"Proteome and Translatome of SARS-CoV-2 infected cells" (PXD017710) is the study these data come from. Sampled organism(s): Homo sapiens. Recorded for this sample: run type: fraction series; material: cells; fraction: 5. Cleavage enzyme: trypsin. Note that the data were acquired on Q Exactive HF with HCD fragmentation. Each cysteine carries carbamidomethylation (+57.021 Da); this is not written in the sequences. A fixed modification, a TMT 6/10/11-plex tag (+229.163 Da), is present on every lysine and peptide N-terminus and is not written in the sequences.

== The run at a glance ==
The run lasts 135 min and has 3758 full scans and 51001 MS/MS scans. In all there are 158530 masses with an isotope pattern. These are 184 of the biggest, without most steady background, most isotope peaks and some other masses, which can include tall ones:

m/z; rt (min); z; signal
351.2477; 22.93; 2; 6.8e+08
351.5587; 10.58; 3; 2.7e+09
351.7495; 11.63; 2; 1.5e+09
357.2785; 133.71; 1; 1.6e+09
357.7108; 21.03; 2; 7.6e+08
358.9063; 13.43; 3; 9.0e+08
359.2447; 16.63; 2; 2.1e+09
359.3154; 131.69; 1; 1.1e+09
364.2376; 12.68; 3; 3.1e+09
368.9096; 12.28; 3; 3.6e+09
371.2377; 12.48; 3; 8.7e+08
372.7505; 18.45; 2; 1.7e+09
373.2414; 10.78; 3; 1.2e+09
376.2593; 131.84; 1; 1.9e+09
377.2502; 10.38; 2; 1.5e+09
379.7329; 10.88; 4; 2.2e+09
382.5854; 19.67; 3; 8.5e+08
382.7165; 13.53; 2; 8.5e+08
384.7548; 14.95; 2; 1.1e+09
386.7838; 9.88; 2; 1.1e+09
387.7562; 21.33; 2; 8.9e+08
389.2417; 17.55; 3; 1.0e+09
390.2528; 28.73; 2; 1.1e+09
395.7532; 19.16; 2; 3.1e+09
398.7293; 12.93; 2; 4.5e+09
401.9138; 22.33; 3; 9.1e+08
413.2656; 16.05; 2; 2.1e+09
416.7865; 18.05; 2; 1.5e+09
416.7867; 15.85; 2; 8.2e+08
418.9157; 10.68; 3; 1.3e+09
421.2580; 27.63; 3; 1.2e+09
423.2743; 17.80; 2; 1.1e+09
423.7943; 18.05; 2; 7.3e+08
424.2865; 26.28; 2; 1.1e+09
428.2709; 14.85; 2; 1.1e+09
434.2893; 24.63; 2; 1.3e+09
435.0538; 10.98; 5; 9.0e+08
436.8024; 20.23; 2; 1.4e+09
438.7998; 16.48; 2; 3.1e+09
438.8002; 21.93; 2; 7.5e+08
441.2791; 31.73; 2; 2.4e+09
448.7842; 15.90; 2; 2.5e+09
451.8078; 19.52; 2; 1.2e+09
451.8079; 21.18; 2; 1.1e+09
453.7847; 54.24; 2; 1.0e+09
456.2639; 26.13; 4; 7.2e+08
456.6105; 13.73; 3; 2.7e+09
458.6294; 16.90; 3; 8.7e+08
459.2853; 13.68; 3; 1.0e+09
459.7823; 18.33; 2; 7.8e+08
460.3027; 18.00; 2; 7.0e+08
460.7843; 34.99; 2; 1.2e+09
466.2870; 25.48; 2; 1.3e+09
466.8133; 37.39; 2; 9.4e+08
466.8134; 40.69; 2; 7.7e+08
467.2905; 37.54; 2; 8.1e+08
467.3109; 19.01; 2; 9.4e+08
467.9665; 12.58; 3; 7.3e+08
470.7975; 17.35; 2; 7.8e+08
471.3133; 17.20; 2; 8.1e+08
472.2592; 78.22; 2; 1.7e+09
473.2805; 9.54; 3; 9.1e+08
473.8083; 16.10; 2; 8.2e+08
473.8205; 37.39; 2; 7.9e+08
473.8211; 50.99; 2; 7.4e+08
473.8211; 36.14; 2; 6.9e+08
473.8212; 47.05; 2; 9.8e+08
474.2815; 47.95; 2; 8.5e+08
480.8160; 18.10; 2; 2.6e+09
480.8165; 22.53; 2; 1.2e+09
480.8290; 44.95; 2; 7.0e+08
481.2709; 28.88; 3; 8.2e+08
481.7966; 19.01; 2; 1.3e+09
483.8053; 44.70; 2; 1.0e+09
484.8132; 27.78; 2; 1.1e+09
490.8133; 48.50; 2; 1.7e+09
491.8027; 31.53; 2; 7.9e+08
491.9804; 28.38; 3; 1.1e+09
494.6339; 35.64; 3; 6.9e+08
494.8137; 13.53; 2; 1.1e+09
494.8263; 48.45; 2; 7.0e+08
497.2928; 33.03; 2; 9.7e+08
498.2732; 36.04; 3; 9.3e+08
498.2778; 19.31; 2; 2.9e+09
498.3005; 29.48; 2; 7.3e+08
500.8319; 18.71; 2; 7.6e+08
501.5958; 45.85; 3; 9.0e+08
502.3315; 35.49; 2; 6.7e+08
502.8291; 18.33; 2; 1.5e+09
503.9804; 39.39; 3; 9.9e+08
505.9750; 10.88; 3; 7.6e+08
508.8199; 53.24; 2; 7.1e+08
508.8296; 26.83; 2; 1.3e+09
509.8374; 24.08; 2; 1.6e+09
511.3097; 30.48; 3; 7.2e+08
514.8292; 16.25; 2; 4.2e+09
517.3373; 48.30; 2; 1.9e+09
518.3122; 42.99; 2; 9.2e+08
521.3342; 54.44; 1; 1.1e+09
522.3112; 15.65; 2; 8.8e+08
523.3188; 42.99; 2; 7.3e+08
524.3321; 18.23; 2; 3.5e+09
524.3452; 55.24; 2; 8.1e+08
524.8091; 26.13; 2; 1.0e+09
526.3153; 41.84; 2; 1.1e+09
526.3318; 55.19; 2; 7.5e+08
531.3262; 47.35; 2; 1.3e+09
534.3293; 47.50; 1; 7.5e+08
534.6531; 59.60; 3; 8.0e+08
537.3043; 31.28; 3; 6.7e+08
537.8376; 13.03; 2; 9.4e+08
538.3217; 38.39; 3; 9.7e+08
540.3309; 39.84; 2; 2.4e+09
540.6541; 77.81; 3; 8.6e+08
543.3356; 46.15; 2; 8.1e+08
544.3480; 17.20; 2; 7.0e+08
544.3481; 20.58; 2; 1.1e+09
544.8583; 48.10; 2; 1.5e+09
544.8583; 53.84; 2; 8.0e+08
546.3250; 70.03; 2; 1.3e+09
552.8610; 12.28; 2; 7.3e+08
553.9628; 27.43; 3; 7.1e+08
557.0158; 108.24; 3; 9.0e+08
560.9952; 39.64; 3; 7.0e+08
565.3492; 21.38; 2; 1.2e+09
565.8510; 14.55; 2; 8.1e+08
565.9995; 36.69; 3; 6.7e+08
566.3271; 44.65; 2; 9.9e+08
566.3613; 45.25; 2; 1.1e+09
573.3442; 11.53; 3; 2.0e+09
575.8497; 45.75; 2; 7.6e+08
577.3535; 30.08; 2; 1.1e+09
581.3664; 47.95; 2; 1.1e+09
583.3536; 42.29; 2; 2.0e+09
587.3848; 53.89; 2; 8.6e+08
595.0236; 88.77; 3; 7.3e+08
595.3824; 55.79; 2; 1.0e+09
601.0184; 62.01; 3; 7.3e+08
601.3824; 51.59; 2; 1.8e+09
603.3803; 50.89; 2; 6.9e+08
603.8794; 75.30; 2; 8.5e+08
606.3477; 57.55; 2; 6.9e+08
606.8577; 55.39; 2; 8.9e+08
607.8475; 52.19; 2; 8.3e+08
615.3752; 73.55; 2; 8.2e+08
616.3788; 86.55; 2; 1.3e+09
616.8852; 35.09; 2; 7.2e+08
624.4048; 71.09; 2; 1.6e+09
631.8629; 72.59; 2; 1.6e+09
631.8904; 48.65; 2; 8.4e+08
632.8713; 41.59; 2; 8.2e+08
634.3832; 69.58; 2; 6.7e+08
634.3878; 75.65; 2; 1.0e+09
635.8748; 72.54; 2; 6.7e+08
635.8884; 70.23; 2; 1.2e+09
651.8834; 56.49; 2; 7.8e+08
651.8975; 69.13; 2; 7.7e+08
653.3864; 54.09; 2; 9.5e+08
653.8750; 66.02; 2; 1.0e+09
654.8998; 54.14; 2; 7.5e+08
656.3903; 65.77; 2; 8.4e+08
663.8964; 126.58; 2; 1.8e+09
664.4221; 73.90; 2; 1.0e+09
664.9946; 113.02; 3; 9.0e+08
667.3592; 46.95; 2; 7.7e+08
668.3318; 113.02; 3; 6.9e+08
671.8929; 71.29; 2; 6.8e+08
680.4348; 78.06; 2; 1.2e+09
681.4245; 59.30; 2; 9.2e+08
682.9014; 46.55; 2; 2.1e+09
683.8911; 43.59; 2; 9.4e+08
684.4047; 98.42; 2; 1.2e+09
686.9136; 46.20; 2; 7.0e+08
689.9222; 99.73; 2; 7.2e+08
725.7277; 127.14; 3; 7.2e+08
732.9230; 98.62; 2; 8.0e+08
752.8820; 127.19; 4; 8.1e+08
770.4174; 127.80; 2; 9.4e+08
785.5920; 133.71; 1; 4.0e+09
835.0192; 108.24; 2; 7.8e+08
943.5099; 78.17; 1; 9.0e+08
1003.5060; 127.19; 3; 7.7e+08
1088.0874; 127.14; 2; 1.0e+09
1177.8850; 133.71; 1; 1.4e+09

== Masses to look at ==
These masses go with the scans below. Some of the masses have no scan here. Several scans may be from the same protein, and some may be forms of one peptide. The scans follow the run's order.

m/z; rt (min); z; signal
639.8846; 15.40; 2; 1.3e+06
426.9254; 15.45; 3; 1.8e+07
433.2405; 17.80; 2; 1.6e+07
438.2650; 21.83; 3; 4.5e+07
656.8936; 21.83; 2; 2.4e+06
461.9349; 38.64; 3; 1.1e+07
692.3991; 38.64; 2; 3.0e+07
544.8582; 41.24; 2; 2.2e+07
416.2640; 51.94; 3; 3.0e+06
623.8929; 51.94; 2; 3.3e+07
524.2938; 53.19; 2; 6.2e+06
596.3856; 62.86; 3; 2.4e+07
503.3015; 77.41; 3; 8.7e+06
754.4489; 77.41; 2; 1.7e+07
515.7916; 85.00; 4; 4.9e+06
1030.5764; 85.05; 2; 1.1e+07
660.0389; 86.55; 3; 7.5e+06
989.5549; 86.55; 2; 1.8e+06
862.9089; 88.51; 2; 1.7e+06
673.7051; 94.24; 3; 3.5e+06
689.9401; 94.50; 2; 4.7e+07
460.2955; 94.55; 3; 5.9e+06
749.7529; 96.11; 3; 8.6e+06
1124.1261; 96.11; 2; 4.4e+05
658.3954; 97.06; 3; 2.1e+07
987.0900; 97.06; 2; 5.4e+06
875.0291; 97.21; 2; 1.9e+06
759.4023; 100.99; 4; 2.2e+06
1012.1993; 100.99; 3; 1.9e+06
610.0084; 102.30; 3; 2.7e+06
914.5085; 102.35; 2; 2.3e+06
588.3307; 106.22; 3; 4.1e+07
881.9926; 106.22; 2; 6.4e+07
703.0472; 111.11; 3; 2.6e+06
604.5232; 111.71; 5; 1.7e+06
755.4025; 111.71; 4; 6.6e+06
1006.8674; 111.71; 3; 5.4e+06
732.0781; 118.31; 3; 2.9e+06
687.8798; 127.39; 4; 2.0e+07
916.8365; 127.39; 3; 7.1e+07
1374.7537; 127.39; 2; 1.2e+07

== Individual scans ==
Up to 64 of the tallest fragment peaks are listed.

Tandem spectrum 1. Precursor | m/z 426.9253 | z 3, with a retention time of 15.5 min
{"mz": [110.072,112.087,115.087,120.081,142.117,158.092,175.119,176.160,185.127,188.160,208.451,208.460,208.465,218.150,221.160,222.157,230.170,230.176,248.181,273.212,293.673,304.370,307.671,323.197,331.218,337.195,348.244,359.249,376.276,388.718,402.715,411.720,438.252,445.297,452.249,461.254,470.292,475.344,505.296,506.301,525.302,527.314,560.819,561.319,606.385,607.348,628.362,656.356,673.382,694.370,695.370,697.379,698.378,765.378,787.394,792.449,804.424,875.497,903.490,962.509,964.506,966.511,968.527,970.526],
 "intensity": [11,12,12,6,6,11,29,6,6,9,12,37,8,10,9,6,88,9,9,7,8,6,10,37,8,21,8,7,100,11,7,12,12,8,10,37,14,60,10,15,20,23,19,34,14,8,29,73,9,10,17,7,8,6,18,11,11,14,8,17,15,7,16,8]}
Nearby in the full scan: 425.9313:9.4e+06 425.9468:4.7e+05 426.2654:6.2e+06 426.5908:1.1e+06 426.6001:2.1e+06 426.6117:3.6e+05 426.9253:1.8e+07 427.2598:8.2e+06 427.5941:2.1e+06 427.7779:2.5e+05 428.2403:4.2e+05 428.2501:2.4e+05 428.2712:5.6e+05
Best candidate: TRGEMVK
Conf.: very strong
Runners-up: n/a
Explained peaks: imm R-NH3 = 112.087, cleaved tag = 230.170, b1 = 331.218, b4++ = 337.195, y1-NH3 = 359.249, y1 = 376.276, b5++ = 402.715, b6++ = 452.249, b2-NH3 = 470.292, y2 = 475.344, b3-NH3 = 527.314, y3 = 606.385, b4-NH3 = 656.356, b4 = 673.382, b5-NH3 = 787.394, y5 = 792.449, b5 = 804.424, a6 = 875.497, b6 = 903.490

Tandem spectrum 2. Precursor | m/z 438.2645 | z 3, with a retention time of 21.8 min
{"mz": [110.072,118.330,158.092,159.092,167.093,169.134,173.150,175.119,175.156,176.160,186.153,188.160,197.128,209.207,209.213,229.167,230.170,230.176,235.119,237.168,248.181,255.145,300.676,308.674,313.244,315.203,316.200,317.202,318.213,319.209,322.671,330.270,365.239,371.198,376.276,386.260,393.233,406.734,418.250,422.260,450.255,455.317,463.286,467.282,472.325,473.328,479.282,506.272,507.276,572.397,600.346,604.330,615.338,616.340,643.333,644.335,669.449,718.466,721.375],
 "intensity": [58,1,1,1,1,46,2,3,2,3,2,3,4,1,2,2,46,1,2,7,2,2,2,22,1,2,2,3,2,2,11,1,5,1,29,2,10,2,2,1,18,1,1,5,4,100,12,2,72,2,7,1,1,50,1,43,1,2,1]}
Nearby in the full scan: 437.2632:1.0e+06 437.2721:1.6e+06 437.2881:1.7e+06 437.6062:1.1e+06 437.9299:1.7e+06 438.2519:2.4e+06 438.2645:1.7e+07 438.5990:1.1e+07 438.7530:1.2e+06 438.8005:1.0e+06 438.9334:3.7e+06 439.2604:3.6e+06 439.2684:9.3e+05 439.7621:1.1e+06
Best candidate: YGGHPVPK
Conf.: very strong
Runners-up: n/a
Explained peaks: imm H = 110.072, int(PV-CO) = 169.134, int(PV) = 197.128, cleaved tag = 230.170, int(HP) = 235.119, y2++ = 237.168, b4++ = 322.671, a1 = 365.239, b5++ = 371.198, y1 = 376.276, b1 = 393.233, a2 = 422.260, b2 = 450.255, y2-H2O = 455.317, y2 = 473.328, a3 = 479.282, b3 = 507.276, y3 = 572.397, a4 = 616.340, b4 = 644.335, y4 = 669.449

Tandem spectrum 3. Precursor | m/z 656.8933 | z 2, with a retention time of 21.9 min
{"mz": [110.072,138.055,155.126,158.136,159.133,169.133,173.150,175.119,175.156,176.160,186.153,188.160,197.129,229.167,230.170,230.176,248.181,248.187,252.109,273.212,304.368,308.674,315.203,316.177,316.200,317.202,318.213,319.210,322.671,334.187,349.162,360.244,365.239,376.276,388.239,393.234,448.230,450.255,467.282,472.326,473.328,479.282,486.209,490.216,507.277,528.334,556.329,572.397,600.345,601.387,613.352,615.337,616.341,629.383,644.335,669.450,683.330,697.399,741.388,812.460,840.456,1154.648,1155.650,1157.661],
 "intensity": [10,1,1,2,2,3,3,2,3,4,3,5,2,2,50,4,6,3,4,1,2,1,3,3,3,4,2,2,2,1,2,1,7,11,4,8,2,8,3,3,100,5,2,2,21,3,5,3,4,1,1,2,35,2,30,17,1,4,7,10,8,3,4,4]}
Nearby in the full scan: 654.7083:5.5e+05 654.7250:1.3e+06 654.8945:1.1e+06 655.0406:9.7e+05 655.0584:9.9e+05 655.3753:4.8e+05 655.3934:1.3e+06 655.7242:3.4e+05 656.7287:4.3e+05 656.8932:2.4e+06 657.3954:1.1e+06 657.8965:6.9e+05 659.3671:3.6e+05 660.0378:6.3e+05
The same neutral mass as scan 2, in a different charge state and at about the same time. Shared peaks include that scan's b2, b3, b4, b4++, y1, y2, y3 and y4.
Best candidate: YGGHPVPK
Conf.: very strong
Runners-up: n/a
Explained peaks: imm H = 110.072, int(PV-CO) = 169.133, int(PV) = 197.129, cleaved tag = 230.170, int(GGH) = 252.109, b4++ = 322.671, int(HPV) = 334.187, int(GGHP) = 349.162, a1 = 365.239, y1 = 376.276, b1 = 393.234, b2 = 450.255, y2 = 473.328, a3 = 479.282, b3 = 507.277, y3 = 572.397, a4 = 616.341, b4 = 644.335, y4 = 669.450, b5 = 741.388, a6 = 812.460, b6 = 840.456

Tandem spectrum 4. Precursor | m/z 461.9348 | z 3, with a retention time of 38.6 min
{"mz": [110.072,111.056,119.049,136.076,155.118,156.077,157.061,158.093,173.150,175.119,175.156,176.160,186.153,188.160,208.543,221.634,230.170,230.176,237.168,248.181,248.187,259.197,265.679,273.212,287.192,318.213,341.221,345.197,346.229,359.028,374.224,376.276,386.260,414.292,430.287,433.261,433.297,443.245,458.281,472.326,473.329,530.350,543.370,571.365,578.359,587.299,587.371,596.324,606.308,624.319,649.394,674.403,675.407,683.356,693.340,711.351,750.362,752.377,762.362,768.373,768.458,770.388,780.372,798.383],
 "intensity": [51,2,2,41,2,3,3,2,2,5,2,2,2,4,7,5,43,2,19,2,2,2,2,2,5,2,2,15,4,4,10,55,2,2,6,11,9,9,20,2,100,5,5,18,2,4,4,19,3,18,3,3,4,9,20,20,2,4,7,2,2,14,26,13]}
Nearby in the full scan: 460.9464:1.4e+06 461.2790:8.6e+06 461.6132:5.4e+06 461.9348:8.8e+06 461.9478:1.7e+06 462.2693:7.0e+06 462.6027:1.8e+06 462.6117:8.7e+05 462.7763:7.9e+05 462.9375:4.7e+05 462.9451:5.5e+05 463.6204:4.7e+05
Best candidate: GSSYSSIPK
Conf.: very strong
Runners-up: n/a
Explained peaks: imm Y = 136.076, cleaved tag = 230.170, y2++ = 237.168, a1 = 259.197, b1 = 287.192, a2 = 346.229, b2 = 374.224, y1 = 376.276, a3 = 433.261, b3-H2O = 443.245, y2 = 473.329, a4 = 596.324, b4-H2O = 606.308, b4 = 624.319, a5 = 683.356, b5-H2O = 693.340, b5 = 711.351, a6 = 770.388, b6-H2O = 780.372, b6 = 798.383
Looks chimeric with: DLLHSGPGK/3 at m/z 461.28, with y2 = 433.297, b2 = 458.281, y3 = 530.350, b3 = 571.365, y4 = 587.371, y5 = 674.403

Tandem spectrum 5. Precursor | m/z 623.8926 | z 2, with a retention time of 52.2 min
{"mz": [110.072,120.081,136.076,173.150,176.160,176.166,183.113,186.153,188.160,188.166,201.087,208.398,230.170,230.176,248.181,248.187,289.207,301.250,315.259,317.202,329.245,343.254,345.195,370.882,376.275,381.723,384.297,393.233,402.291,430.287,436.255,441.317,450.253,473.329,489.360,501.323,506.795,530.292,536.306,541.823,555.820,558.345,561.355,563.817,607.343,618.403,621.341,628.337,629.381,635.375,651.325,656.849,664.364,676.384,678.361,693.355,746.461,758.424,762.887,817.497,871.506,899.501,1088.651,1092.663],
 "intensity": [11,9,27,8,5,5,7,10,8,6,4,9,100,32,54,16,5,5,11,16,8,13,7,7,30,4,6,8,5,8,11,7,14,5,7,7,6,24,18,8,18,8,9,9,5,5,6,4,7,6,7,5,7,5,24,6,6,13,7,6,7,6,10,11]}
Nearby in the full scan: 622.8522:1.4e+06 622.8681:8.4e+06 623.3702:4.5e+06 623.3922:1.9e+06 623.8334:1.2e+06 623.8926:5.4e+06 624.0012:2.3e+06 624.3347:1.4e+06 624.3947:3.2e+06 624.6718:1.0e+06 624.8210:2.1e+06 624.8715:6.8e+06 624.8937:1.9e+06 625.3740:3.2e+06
Best candidate: SLAGAELK
Conf.: very strong
Runners-up: n/a
Explained peaks: cleaved tag = 230.170, a1 = 289.207, b1 = 317.202, y1 = 376.275, a2 = 402.291, b2 = 430.287, a3 = 473.329, y2 = 489.360, b3 = 501.323, b4 = 558.345, y3 = 618.403, b5 = 629.381, y5 = 746.461, b6 = 758.424, y6 = 817.497, b7 = 871.506

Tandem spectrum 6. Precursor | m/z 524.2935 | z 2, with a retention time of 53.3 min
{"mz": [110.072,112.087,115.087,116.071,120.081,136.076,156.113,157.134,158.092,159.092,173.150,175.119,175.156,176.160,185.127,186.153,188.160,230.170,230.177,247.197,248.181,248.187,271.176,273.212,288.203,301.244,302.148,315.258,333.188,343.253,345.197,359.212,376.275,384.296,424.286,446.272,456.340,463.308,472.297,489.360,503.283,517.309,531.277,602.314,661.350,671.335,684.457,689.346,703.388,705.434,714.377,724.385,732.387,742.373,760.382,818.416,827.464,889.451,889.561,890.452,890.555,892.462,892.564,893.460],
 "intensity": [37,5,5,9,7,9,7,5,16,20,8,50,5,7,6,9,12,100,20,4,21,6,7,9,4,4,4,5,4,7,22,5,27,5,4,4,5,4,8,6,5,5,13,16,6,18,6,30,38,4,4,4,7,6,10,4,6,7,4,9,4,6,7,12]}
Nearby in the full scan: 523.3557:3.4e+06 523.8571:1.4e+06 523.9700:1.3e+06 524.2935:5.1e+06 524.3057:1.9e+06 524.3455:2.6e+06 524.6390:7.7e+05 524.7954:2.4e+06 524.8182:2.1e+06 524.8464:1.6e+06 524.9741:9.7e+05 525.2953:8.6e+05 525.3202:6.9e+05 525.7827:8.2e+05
Best candidate: DWASAIR
Conf.: very strong
Runners-up: n/a
Explained peaks: imm R-NH3 = 112.087, y1-NH3 = 158.092, imm W = 159.092, y1 = 175.119, cleaved tag = 230.170, y2-NH3 = 271.176, y2 = 288.203, b1 = 345.197, y4 = 446.272, a2 = 503.283, y5 = 517.309, b2 = 531.277, b3 = 602.314, a4 = 661.350, b4-H2O = 671.335, b4 = 689.346, y6 = 703.388, a5 = 732.387, b5-H2O = 742.373, b5 = 760.382

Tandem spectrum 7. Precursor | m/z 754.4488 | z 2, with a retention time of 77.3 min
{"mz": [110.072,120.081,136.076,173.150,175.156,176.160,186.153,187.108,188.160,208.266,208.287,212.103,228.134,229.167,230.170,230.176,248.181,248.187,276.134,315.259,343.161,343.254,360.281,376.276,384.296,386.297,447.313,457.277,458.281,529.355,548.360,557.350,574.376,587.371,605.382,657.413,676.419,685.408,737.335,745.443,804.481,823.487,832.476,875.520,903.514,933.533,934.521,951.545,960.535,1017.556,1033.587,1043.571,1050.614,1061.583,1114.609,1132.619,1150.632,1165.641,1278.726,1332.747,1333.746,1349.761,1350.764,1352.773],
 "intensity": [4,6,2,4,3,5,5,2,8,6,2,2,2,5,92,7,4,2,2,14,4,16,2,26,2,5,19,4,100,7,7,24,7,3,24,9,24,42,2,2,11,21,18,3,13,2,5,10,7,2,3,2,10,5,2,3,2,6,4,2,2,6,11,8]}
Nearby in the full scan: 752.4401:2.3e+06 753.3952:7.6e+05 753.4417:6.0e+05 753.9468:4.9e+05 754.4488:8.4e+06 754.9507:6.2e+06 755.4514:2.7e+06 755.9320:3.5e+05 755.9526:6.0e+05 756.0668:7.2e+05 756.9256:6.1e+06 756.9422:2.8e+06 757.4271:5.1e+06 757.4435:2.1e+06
Best candidate: LDVQFAGTAK
Conf.: very strong
Runners-up: n/a
Explained peaks: imm F = 120.081, int(VQ) = 228.134, cleaved tag = 230.170, int(QF) = 276.134, a1 = 315.259, int(DVQ) = 343.161, b1 = 343.254, y1 = 376.276, y2 = 447.313, b2 = 458.281, a3 = 529.355, y3 = 548.360, b3 = 557.350, y4-H2O = 587.371, y4 = 605.382, a4 = 657.413, y5 = 676.419, b4 = 685.408, prec-H2O++ = 745.443, a5 = 804.481, y6 = 823.487, b5 = 832.476, a6 = 875.520, b6 = 903.514, y7-H2O = 933.533, y7-NH3 = 934.521, y7 = 951.545, b7 = 960.535, y8-NH3 = 1033.587, b8-H2O = 1043.571, y8 = 1050.614, b8 = 1061.583, b9-H2O = 1114.609, b9 = 1132.619, y9 = 1165.641

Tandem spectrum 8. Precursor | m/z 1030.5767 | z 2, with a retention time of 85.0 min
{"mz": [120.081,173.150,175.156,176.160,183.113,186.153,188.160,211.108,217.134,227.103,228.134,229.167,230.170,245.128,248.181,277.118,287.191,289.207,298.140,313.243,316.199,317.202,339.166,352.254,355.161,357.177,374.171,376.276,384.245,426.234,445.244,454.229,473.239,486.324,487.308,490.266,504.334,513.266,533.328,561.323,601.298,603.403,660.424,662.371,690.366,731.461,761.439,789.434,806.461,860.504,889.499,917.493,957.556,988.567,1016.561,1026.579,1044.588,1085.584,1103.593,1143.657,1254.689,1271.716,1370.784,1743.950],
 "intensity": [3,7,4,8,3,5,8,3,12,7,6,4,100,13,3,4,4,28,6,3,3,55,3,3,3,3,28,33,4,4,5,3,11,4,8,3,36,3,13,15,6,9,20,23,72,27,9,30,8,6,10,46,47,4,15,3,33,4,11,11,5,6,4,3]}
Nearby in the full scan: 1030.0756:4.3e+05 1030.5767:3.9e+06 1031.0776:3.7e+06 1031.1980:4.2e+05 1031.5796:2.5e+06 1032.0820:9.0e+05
Best candidate: SPFEVQVSPEAGVQK
Conf.: very strong
Runners-up: n/a
Explained peaks: imm F = 120.081, int(PF-CO) = 217.134, int(PE) = 227.103, int(VQ) = 228.134, cleaved tag = 230.170, int(PF) = 245.128, int(FE) = 277.118, a1 = 289.207, int(PEA) = 298.140, b1 = 317.202, int(EVQ-H2O) = 339.166, int(PEAG) = 355.161, int(EVQ) = 357.177, int(PFE) = 374.171, y1 = 376.276, int(PEAGV) = 454.229, int(PFEV) = 473.239, y2-H2O = 486.324, y2-NH3 = 487.308, y2 = 504.334, a3 = 533.328, b3 = 561.323, int(PFEVQ) = 601.298, y3 = 603.403, y4 = 660.424, a4 = 662.371, b4 = 690.366, y5 = 731.461, a5 = 761.439, b5 = 789.434, y6 = 860.504, a6 = 889.499, b6 = 917.493, y7 = 957.556, a7 = 988.567, b7 = 1016.561, y8-H2O = 1026.579, y8 = 1044.588, b8-H2O = 1085.584, b8 = 1103.593, y9 = 1143.657, y10-NH3 = 1254.689, y10 = 1271.716, y11 = 1370.784, y14 = 1743.950

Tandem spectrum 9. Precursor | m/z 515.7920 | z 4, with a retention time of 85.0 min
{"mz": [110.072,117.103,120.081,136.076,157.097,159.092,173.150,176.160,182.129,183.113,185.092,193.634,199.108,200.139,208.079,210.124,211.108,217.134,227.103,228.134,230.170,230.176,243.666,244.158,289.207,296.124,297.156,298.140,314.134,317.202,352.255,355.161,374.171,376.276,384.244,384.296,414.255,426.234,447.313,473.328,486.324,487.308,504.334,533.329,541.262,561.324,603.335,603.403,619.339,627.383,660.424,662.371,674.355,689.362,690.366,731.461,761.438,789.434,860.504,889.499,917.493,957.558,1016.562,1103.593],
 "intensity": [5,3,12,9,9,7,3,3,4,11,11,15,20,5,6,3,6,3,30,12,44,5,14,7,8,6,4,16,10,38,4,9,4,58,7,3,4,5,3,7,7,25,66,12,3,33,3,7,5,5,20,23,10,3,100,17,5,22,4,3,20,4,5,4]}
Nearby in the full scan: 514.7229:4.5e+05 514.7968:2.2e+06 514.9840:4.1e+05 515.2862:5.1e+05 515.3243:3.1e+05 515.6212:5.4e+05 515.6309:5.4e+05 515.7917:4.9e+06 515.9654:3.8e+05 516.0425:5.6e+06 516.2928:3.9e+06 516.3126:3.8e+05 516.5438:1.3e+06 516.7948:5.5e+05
Same neutral mass as scan 8, in a different charge state and at about the same time. Recurring here: that scan's b8, y1, y2, y3, y4, y5, y6 and y7.
Best candidate: SPFEVQVSPEAGVQK
Conf.: very strong
Runners-up: n/a
Explained peaks: imm F = 120.081, int(GV) = 157.097, int(SP) = 185.092, int(PE-CO) = 199.108, int(VQ-CO) = 200.139, int(PE) = 227.103, int(VQ) = 228.134, cleaved tag = 230.170, y2-NH3++ = 244.158, a1 = 289.207, int(SPE-H2O) = 296.124, int(PEA) = 298.140, int(SPE) = 314.134, b1 = 317.202, int(PEAG) = 355.161, int(PFE) = 374.171, y1 = 376.276, b2 = 414.255, y2-H2O = 486.324, y2-NH3 = 487.308, y2 = 504.334, a3 = 533.329, b3 = 561.324, y3 = 603.403, y4 = 660.424, a4 = 662.371, b4 = 690.366, y5 = 731.461, a5 = 761.438, b5 = 789.434, y6 = 860.504, a6 = 889.499, b6 = 917.493, y7 = 957.558, b7 = 1016.562, b8 = 1103.593

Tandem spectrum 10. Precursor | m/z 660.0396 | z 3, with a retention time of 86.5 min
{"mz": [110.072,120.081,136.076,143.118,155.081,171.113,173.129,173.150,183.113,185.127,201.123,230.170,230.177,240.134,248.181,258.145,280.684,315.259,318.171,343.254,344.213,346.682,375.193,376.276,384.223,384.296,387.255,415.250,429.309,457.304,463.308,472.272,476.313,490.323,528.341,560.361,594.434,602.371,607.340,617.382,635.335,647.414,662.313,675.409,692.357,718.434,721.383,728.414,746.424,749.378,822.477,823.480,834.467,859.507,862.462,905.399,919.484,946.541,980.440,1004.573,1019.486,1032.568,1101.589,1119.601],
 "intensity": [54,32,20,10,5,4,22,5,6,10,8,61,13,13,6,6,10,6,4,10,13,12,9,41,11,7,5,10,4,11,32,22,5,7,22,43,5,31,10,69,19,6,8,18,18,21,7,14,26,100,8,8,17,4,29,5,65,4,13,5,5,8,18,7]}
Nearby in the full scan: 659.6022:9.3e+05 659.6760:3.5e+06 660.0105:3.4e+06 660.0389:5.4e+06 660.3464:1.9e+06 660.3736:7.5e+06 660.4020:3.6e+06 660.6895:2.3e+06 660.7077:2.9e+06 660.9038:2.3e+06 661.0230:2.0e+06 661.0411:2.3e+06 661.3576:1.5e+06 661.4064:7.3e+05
Best candidate: NAGYGGLGLSIEGPSK
Conf.: very strong
Runners-up: n/a
Explained peaks: imm Y = 136.076, int(GL-CO) = 143.118, int(GP) = 155.081, int(GL) = 171.113, int(LS-CO) = 173.129, int(LS-H2O) = 183.113, int(LS) = 201.123, cleaved tag = 230.170, int(GLS-H2O) = 240.134, int(GLS) = 258.145, y3++ = 280.684, b1 = 344.213, y1 = 376.276, a2 = 387.255, b2 = 415.250, y2 = 463.308, b3 = 472.272, y3 = 560.361, a4 = 607.340, y4 = 617.382, b4 = 635.335, b5 = 692.357, a6 = 721.383, y5-H2O = 728.414, y5 = 746.424, b6 = 749.378, a7 = 834.467, y6 = 859.507, b7 = 862.462, b8 = 919.484, y7 = 946.541, a9 = 1004.573, b9 = 1032.568, b10-H2O = 1101.589, b10 = 1119.601

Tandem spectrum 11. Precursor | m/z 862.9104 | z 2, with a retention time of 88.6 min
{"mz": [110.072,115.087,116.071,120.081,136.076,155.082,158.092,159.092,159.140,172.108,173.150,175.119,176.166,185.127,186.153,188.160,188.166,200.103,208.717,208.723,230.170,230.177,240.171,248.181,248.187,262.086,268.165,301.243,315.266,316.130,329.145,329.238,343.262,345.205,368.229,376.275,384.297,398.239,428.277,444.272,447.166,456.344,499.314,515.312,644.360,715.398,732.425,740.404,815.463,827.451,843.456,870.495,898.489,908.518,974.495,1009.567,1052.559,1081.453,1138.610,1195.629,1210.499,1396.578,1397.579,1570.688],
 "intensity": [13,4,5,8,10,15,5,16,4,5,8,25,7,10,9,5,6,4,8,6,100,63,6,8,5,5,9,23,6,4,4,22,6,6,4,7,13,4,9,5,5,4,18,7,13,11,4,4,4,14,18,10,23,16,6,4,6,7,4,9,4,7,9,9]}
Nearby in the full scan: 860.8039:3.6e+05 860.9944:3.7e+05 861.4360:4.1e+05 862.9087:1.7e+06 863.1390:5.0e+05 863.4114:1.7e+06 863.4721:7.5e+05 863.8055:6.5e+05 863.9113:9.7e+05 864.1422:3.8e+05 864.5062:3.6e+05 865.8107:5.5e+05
Best candidate: VWEAQMWTCER
Conf.: very strong
Runners-up: n/a
Explained peaks: y1-NH3 = 158.092, imm W = 159.092, y1 = 175.119, cleaved tag = 230.170, a1 = 301.243, int(EAQ) = 329.145, b1 = 329.238, y3-NH3 = 447.166, b3 = 644.360, b4 = 715.398, a5 = 815.463, b5 = 843.456, b6 = 974.495, y8 = 1081.453, y9 = 1210.499, y10 = 1396.578, y10 M+1 = 1397.579

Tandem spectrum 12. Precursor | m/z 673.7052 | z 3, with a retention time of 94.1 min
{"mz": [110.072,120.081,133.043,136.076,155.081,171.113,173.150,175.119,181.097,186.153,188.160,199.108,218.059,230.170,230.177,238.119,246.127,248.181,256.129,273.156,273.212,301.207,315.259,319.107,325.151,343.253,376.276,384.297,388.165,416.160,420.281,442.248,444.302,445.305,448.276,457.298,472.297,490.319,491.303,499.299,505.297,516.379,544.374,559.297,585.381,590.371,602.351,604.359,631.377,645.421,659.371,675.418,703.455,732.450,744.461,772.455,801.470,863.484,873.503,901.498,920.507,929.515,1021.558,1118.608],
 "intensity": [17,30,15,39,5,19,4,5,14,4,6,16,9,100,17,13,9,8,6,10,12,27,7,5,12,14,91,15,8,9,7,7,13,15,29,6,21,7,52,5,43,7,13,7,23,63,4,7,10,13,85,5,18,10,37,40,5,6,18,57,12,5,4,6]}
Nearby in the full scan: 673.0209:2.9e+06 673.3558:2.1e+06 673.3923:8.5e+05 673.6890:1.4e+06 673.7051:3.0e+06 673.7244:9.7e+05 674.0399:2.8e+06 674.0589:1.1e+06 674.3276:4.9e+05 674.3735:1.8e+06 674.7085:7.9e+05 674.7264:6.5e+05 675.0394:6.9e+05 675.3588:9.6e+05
Best candidate: AFGPGLEPTGCIVDK
Conf.: very strong
Runners-up: n/a
Explained peaks: imm F = 120.081, imm C(cam) = 133.043, int(GP) = 155.081, int(GL) = 171.113, int(PT-H2O) = 181.097, int(PT) = 199.108, int(GC) = 218.059, cleaved tag = 230.170, int(PTG-H2O) = 238.119, int(PTG) = 256.129, a1 = 273.212, b1 = 301.207, int(TGC) = 319.107, y1 = 376.276, int(PTGC) = 416.160, a2 = 420.281, b2 = 448.276, y2 = 491.303, b3 = 505.297, y3 = 590.371, b4 = 602.351, a5 = 631.377, b5 = 659.371, y4 = 703.455, a6 = 744.461, b6 = 772.455, y5 = 863.484, a7 = 873.503, b7 = 901.498, y6 = 920.507, y7 = 1021.558, y8 = 1118.608

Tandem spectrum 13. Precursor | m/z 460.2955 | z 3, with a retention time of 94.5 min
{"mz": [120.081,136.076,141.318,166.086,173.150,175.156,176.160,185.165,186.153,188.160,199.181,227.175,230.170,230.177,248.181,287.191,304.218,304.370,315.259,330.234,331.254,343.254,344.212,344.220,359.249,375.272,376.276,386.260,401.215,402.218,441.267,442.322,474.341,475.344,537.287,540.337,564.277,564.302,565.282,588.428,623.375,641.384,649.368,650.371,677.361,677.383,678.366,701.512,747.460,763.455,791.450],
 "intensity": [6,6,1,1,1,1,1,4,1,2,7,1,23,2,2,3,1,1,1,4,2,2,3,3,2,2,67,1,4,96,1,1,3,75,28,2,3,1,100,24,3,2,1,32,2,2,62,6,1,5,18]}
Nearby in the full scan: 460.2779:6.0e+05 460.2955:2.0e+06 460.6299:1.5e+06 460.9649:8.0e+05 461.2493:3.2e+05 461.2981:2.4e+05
Best candidate: GDYILIVK
Conf.: very strong
Runners-up: n/a
Explained peaks: imm Y = 136.076, int(IL-CO) = 199.181, int(IL) = 227.175, cleaved tag = 230.170, b1 = 287.191, y1-NH3 = 359.249, y1 = 376.276, b2 = 402.218, y2 = 475.344, a3 = 537.287, b3 = 565.282, y3 = 588.428, a4 = 650.371, b4 = 678.366, y4 = 701.512, a5 = 763.455, b5 = 791.450

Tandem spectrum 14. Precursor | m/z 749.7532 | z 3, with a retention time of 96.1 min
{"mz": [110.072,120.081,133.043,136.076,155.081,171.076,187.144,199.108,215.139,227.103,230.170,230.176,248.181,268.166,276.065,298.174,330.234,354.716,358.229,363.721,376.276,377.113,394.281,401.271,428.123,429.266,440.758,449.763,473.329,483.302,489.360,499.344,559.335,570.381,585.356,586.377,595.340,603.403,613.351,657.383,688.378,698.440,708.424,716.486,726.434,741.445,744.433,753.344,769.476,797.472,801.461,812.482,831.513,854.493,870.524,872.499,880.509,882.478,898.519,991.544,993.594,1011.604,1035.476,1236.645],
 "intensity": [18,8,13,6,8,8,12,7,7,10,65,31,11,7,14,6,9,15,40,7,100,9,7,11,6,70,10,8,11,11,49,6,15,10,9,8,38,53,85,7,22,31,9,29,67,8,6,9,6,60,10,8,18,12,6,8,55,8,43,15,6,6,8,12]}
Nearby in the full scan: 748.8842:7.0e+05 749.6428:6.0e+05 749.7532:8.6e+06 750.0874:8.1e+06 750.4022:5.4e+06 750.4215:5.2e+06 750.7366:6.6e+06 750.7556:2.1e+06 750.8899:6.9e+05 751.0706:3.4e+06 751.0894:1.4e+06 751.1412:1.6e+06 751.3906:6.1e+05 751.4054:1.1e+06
Best candidate: QAPSIATIGSTCDLNLK
Conf.: very strong
Runners-up: n/a
Explained peaks: imm C(cam) = 133.043, int(TI-CO) = 187.144, int(TI) = 215.139, cleaved tag = 230.170, int(CD) = 276.065, int(PSI) = 298.174, a1 = 330.234, b1 = 358.229, y1 = 376.276, int(TCD) = 377.113, a2 = 401.271, b2 = 429.266, y2 = 489.360, a4 = 585.356, y3-NH3 = 586.377, b4-H2O = 595.340, y3 = 603.403, b4 = 613.351, a5 = 698.440, b5-H2O = 708.424, y4 = 716.486, b5 = 726.434, a6 = 769.476, b6 = 797.472, y5 = 831.513, a7 = 870.524, b7-H2O = 880.509, b7 = 898.519, y6 = 991.544, b8-H2O = 993.594, b8 = 1011.604, y9 = 1236.645

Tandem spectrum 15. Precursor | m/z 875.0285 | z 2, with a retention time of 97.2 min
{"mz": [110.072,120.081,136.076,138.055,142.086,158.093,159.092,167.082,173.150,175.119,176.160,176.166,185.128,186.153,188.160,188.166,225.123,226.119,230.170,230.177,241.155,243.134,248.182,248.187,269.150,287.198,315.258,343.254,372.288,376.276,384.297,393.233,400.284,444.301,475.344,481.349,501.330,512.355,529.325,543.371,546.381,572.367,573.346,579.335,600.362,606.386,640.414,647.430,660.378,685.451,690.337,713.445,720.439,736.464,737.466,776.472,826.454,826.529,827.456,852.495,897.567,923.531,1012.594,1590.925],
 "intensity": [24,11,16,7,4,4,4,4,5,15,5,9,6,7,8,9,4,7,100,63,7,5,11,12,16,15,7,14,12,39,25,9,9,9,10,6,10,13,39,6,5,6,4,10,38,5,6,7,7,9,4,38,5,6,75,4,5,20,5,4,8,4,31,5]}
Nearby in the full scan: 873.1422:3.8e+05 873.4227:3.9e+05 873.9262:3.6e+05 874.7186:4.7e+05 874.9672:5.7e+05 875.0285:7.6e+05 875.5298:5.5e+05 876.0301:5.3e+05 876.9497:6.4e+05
Best candidate: LTVTSLQ(+0.98)ETGLK
Conf.: weak
Runners-up: LTVTSLQETGLK at M+1 (weak)
Explained peaks for the leading candidate: cleaved tag = 230.170, a1 = 315.258, b1 = 343.254, y1 = 376.276, b2 = 444.301, b3 = 543.371, y3 = 546.381, y4 = 647.430, b5-H2O = 713.445, y5 = 776.472, b6-H2O = 826.529

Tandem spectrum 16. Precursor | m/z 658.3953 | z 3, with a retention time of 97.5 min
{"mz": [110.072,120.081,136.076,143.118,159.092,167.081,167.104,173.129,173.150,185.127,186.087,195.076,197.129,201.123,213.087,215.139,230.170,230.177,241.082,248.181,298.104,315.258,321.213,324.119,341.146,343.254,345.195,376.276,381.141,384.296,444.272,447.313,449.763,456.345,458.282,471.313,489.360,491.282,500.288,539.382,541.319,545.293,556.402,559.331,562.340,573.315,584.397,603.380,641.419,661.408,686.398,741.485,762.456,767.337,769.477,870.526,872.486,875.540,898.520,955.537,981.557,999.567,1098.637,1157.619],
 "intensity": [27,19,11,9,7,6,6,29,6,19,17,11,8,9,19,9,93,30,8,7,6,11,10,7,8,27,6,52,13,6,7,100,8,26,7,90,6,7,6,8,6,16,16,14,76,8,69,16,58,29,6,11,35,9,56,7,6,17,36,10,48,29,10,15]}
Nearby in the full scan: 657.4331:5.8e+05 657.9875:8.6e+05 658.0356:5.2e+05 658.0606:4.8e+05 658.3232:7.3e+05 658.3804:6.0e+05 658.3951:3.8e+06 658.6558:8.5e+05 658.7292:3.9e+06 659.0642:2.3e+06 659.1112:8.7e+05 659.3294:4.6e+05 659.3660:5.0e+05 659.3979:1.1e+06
Best candidate: IQIGQETVITVDAK
Conf.: very strong
Runners-up: n/a
Explained peaks: int(TV-CO) = 173.129, int(GQ) = 186.087, int(IT-H2O) = 197.129, int(TV) = 201.123, int(IT) = 215.139, cleaved tag = 230.170, a1 = 315.258, b1 = 343.254, y1 = 376.276, y2 = 447.313, b2 = 471.313, a3 = 556.402, y3 = 562.340, b3 = 584.397, b4 = 641.419, y4 = 661.408, a5 = 741.485, y5 = 762.456, b5 = 769.477, a6 = 870.526, y6 = 875.540, b6 = 898.520, b7-H2O = 981.557, b7 = 999.567, b8 = 1098.637

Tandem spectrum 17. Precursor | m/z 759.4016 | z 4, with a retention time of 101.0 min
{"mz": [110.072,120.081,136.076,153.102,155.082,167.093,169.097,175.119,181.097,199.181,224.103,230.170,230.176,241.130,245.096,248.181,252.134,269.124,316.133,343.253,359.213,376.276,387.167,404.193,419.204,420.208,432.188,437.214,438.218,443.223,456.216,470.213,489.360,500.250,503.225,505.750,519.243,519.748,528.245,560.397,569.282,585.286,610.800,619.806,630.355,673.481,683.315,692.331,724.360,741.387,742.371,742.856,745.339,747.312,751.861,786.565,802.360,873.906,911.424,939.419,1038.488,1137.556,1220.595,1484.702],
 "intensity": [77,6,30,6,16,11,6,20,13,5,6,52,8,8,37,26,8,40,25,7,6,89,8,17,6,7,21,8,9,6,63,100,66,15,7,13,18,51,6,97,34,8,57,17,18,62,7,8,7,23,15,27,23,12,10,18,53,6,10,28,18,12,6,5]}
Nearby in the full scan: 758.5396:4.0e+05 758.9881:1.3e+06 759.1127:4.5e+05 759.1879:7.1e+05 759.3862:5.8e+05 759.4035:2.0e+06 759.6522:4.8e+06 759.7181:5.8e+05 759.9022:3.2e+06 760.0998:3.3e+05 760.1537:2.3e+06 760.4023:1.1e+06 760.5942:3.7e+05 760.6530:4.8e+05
Best candidate: ECPEGHVVTYTPM(+15.99)APGNYLIAIK
Conf.: very strong
Runners-up: n/a
Explained peaks: imm H = 110.072, imm Y = 136.076, int(PG) = 155.082, int(AP) = 169.097, cleaved tag = 230.170, int(PM(+15.99)) = 245.096, int(PGN) = 269.124, int(PM(+15.99)A) = 316.133, b1 = 359.213, y1 = 376.276, int(PGNY) = 432.188, b6++ = 470.213, y2 = 489.360, b2 = 519.243, b7++ = 519.748, y3 = 560.397, b8++ = 569.282, b9-H2O++ = 610.800, b9++ = 619.806, y4 = 673.481, b10-H2O++ = 692.331, b11-H2O++ = 742.856, b4 = 745.339, b11++ = 751.861, y5 = 786.565, b5 = 802.360, b13++ = 873.906, a6 = 911.424, b6 = 939.419, b7 = 1038.488, b8 = 1137.556, b9-H2O = 1220.595, b11-H2O = 1484.702

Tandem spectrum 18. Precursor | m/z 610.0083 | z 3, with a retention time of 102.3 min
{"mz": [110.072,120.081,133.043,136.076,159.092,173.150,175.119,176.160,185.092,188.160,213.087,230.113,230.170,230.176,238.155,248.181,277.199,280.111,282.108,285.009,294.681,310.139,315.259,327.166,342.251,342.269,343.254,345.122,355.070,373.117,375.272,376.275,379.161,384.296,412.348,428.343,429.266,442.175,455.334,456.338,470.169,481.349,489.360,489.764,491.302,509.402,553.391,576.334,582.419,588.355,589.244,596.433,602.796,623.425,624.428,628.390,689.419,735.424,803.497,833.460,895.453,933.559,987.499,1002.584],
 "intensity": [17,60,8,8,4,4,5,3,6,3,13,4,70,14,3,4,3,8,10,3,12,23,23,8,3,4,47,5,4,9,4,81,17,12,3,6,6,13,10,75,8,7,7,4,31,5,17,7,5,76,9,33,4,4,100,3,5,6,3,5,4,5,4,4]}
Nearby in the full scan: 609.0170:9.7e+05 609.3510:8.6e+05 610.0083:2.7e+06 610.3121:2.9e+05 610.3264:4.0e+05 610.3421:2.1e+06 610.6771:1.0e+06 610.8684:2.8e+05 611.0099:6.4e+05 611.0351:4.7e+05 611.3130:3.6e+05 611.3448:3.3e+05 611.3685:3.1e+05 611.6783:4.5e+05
Best candidate: ILPAPPDCFPDK
Conf.: very strong
Runners-up: n/a
Explained peaks: imm F = 120.081, imm C(cam) = 133.043, int(PD-CO) = 185.092, int(PD) = 213.087, cleaved tag = 230.170, y3++ = 294.681, int(PPD) = 310.139, a1 = 315.259, b1 = 343.254, int(PDC) = 373.117, y1 = 376.275, a2 = 428.343, b2 = 456.338, int(PPDC) = 470.169, y2 = 491.302, b3 = 553.391, y3 = 588.355, a4 = 596.433, y8++ = 602.796, b4 = 624.428, y4 = 735.424, y5 = 895.453, b7 = 933.559

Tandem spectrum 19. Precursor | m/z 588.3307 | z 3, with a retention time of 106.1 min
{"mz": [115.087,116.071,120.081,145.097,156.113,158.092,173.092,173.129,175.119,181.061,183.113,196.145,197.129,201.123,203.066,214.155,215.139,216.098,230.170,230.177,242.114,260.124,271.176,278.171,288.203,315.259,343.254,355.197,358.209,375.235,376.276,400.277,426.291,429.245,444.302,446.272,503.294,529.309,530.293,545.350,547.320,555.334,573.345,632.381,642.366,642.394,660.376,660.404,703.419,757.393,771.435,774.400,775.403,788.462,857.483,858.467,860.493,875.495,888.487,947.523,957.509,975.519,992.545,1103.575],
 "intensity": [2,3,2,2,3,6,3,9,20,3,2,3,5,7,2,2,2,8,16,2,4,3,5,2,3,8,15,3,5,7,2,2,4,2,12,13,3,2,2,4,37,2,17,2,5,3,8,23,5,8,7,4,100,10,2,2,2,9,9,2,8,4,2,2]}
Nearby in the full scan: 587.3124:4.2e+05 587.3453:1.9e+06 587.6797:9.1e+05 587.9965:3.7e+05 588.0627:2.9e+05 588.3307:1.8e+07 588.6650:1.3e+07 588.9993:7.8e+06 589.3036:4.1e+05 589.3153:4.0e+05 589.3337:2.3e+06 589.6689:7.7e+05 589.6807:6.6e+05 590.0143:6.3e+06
Best candidate: ITESDLSQLTASIR
Conf.: very strong
Runners-up: n/a
Explained peaks: int(TA-CO) = 145.097, y1-NH3 = 158.092, int(TA) = 173.092, int(LS-CO) = 173.129, y1 = 175.119, int(LS-H2O) = 183.113, int(LT-H2O) = 197.129, int(LS) = 201.123, int(SD) = 203.066, int(LT) = 215.139, int(SQ) = 216.098, cleaved tag = 230.170, int(TAS-H2O) = 242.114, int(TAS) = 260.124, y2-NH3 = 271.176, y2 = 288.203, a1 = 315.259, b1 = 343.254, y3-NH3 = 358.209, y3 = 375.235, b2-H2O = 426.291, y4-NH3 = 429.245, b2 = 444.302, y4 = 446.272, y5-H2O = 529.309, y5-NH3 = 530.293, a3 = 545.350, y5 = 547.320, b3-H2O = 555.334, b3 = 573.345, a4 = 632.381, b4-H2O = 642.366, y6-H2O = 642.394, b4 = 660.376, y6 = 660.404, b5-H2O = 757.393, y7-NH3 = 771.435, b5 = 775.403, y7 = 788.462, y8-H2O = 857.483, y8-NH3 = 858.467, a6 = 860.493, y8 = 875.495, b6 = 888.487, a7 = 947.523, b7-H2O = 957.509, b7 = 975.519, b8 = 1103.575

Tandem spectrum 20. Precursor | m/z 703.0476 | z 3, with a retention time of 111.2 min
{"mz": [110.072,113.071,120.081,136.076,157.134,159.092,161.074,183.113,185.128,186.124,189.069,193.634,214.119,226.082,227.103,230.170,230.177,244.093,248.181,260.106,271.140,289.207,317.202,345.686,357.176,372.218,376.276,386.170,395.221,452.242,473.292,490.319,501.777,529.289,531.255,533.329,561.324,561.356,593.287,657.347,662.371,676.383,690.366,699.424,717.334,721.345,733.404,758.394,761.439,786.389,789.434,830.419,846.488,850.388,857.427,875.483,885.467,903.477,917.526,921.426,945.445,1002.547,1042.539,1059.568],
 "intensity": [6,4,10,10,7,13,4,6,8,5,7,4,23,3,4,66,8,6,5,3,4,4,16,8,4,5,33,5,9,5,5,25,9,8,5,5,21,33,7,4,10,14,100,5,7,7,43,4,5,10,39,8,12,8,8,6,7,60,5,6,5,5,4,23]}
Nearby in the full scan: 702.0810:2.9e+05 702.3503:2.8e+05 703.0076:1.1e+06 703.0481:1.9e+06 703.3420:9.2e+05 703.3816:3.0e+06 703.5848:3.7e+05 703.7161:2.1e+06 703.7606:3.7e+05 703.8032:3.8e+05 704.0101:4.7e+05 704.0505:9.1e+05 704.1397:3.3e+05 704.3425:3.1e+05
Best candidate: SPFEVNVGMALGDANK
Conf.: very strong
Runners-up: n/a
Explained peaks: imm F = 120.081, int(AL-CO) = 157.134, int(GM-CO) = 161.074, int(AL) = 185.128, int(VN-CO) = 186.124, int(GM) = 189.069, int(VN) = 214.119, cleaved tag = 230.170, int(GDA) = 244.093, int(GMA) = 260.106, int(NVG) = 271.140, a1 = 289.207, b1 = 317.202, int(ALGD) = 357.176, y1 = 376.276, y2-NH3 = 473.292, y2 = 490.319, a3 = 533.329, b3 = 561.324, y3 = 561.356, a4 = 662.371, y4 = 676.383, b4 = 690.366, y5 = 733.404, a5 = 761.439, b5 = 789.434, y6 = 846.488, a6 = 875.483, b6-H2O = 885.467, b6 = 903.477, y7 = 917.526, b7 = 1002.547, b8-NH3 = 1042.539, b8 = 1059.568

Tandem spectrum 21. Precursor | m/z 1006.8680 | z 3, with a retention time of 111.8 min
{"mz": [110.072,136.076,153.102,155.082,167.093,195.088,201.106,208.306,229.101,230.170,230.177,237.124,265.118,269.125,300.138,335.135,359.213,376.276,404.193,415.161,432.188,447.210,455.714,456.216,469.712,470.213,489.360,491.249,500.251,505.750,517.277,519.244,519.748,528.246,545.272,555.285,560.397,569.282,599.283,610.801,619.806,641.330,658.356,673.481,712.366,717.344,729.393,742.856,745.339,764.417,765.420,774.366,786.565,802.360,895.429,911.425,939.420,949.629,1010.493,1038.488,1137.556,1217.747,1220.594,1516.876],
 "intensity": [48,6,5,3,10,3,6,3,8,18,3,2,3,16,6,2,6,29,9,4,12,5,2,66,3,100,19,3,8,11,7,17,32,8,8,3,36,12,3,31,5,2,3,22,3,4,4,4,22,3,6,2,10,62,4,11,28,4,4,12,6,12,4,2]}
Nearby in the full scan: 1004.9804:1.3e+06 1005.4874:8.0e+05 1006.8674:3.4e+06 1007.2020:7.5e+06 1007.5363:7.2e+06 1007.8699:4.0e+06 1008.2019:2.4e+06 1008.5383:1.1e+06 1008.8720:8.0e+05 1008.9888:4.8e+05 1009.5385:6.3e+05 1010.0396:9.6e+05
Relative to scan 17, this peptide measures about 16.00 Da lighter. Recurring here: that scan's b8, b8++, b9++, y1, y2, y3, y4 and y5.
Best candidate: ECPEGHVVTYTPMAPGNYLIAIK
Conf.: very strong
Runners-up: n/a
Explained peaks: imm H = 110.072, imm Y = 136.076, int(PG) = 155.082, int(GH-CO) = 167.093, int(GH) = 195.088, int(PM-CO) = 201.106, int(PM) = 229.101, cleaved tag = 230.170, int(TY-CO) = 237.124, int(TY) = 265.118, int(PGN) = 269.125, int(PMA) = 300.138, int(GNY) = 335.135, b1 = 359.213, y1 = 376.276, int(PGNY) = 432.188, b6++ = 470.213, y2 = 489.360, a2 = 491.249, b2 = 519.244, b7++ = 519.748, int(PGNYL) = 545.272, y3 = 560.397, b8++ = 569.282, b9-H2O++ = 610.801, b9++ = 619.806, int(PGNYLI) = 658.356, y4 = 673.481, a4 = 717.344, b11-H2O++ = 742.856, b4 = 745.339, a5 = 774.366, y5 = 786.565, b5 = 802.360, a6 = 911.425, b6 = 939.420, y6 = 949.629, a7 = 1010.493, b7 = 1038.488, b8 = 1137.556, y9 = 1217.747, b9-H2O = 1220.594, y12 = 1516.876

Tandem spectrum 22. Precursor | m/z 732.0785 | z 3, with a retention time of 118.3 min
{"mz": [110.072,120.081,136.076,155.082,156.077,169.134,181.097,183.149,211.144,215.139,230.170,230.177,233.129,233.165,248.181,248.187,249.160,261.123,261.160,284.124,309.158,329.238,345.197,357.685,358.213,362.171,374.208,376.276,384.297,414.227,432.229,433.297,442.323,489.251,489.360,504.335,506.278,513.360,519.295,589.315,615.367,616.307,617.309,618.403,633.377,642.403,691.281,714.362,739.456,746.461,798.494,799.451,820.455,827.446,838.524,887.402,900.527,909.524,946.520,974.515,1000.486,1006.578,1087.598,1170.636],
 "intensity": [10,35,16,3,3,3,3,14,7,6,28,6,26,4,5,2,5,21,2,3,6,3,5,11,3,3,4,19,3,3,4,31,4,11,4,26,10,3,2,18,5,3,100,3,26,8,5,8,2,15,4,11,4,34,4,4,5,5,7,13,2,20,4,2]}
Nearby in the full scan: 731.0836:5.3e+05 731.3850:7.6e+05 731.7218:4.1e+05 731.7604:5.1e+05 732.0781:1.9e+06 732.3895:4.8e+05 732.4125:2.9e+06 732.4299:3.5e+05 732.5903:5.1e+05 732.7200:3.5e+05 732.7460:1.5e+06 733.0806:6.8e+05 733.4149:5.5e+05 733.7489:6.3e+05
Best candidate: DSGQPLFLTPYIEAGK
Conf.: very strong
Runners-up: n/a
Explained peaks: imm F = 120.081, imm Y = 136.076, int(PL-CO) = 183.149, int(PL) = 211.144, int(LT) = 215.139, cleaved tag = 230.170, int(PY-CO) = 233.129, int(LF-CO) = 233.165, int(PY) = 261.123, int(LF) = 261.160, b1 = 345.197, int(PLF) = 358.213, int(TPY) = 362.171, int(PYI) = 374.208, y1 = 376.276, b2 = 432.229, y2 = 433.297, b3 = 489.251, y3 = 504.335, a4 = 589.315, y4-H2O = 615.367, b4 = 617.309, y4 = 633.377, b5 = 714.362, y5 = 746.461, a6 = 799.451, b6 = 827.446, y6 = 909.524, a7 = 946.520, b7 = 974.515, y7 = 1006.578, b8 = 1087.598, b9-H2O = 1170.636

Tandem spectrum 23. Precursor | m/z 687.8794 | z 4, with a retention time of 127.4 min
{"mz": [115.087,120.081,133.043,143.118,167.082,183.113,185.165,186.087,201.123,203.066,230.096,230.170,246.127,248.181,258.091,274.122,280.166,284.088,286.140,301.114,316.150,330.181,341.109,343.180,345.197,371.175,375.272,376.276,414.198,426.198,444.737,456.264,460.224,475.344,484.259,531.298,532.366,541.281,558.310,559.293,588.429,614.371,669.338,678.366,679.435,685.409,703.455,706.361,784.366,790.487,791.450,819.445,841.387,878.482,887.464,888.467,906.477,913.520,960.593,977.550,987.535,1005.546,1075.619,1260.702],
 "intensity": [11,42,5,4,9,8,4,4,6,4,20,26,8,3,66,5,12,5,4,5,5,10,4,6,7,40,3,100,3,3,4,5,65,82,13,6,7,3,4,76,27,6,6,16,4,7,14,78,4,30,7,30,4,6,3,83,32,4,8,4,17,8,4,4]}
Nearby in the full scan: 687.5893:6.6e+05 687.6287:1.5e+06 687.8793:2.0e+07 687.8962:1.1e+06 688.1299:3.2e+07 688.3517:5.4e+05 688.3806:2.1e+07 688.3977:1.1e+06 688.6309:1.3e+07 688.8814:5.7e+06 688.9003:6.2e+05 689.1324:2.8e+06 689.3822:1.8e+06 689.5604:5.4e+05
Best candidate: DDVFLSVPCILGQN(+0.98)GISDLVK
Conf.: very strong
Runners-up: n/a
Explained peaks: imm F = 120.081, imm C(cam) = 133.043, int(LS-H2O) = 183.113, int(GQ) = 186.087, int(LS) = 201.123, int(SD) = 203.066, int(PC-CO) = 230.096, cleaved tag = 230.170, int(CI-CO) = 246.127, int(PC) = 258.091, int(CI) = 274.122, int(N(+0.98)GI) = 286.140, int(GQN(+0.98)) = 301.114, int(ISD) = 316.150, b1 = 345.197, int(PCI) = 371.175, y1 = 376.276, int(LGQN(+0.98)) = 414.198, b2 = 460.224, y2 = 475.344, int(PCIL) = 484.259, a3 = 531.298, b3-H2O = 541.281, b3 = 559.293, y3 = 588.429, int(PCILGQ) = 669.338, a4 = 678.366, y4 = 703.455, b4 = 706.361, y5 = 790.487, a5 = 791.450, b5 = 819.445, a6 = 878.482, b6-H2O = 888.467, b6 = 906.477, y7 = 960.593, a7 = 977.550, b7-H2O = 987.535, b7 = 1005.546, y8 = 1075.619, y10 = 1260.702

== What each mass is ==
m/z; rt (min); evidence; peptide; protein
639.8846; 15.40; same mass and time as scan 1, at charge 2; TRGEMVK; OGDH
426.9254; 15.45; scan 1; TRGEMVK; OGDH
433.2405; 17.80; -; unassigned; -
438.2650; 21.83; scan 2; YGGHPVPK; FLNC
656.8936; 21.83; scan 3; YGGHPVPK; FLNC
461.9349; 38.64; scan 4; GSSYSSIPK; FLNC
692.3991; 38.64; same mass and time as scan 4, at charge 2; GSSYSSIPK; FLNC
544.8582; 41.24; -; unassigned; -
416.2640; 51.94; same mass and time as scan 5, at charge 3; SLAGAELK; QSOX2
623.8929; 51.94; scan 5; SLAGAELK; QSOX2
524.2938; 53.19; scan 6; DWASAIR; QSOX2
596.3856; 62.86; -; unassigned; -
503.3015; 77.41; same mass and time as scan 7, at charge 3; LDVQFAGTAK; FLNC
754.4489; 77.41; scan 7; LDVQFAGTAK; FLNC
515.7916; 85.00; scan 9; SPFEVQVSPEAGVQK; FLNC
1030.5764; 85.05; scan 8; SPFEVQVSPEAGVQK; FLNC
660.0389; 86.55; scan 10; NAGYGGLGLSIEGPSK; FLNC
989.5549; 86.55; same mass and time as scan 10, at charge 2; NAGYGGLGLSIEGPSK; FLNC
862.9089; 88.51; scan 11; VWEAQMWTCER; AAAS
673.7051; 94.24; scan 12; AFGPGLEPTGCIVDK; FLNC
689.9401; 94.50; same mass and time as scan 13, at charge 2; GDYILIVK; FLNC
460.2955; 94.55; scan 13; GDYILIVK; FLNC
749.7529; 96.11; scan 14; QAPSIATIGSTCDLNLK; FLNC
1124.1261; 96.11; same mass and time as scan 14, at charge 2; QAPSIATIGSTCDLNLK; FLNC
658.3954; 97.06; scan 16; IQIGQETVITVDAK; FLNC
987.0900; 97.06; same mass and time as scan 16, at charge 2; IQIGQETVITVDAK; FLNC
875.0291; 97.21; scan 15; LTVTSLQ(+0.98)ETGLK (uncertain); FLNC
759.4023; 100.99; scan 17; ECPEGHVVTYTPM(+15.99)APGNYLIAIK; FLNC
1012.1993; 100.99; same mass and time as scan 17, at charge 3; ECPEGHVVTYTPM(+15.99)APGNYLIAIK; FLNC
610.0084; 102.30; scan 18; ILPAPPDCFPDK; FLNC
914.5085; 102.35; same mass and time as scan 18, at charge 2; ILPAPPDCFPDK; FLNC
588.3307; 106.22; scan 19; ITESDLSQLTASIR; FLNC
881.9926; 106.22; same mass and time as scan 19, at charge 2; ITESDLSQLTASIR; FLNC
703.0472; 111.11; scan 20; SPFEVNVGMALGDANK; FLNC
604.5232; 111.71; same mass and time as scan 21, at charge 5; ECPEGHVVTYTPMAPGNYLIAIK; FLNC
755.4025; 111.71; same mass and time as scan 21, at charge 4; ECPEGHVVTYTPMAPGNYLIAIK; FLNC
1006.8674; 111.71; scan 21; ECPEGHVVTYTPMAPGNYLIAIK; FLNC
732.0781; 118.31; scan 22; DSGQPLFLTPYIEAGK; CPVL
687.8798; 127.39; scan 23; DDVFLSVPCILGQN(+0.98)GISDLVK; LDHA
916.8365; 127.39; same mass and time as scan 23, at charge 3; DDVFLSVPCILGQN(+0.98)GISDLVK; LDHA
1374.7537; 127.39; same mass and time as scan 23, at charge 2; DDVFLSVPCILGQN(+0.98)GISDLVK; LDHA

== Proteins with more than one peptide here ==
- Scans 2, 3, 4, 7, 8, 9, 10, 12, 13, 14, 15, 16, 17, 18, 19, 20 and 21: 14 peptides of Filamin-C (FLNC, Q14315). These scans cover residues 362-377, 559-573, 658-669, 672-686, 902-911, 1230-1237, 1658-1671, 1969-1982, 2068-2083, 2143-2159, 2411-2422, 2554-2576, 2622-2630 and 2702-2709 of its 2725 residues.
- Scans 5 and 6: 2 peptides of Sulfhydryl oxidase 2 (QSOX2, Q6ZRP7). These scans cover residues 110-116 and 344-351 of its 698 residues.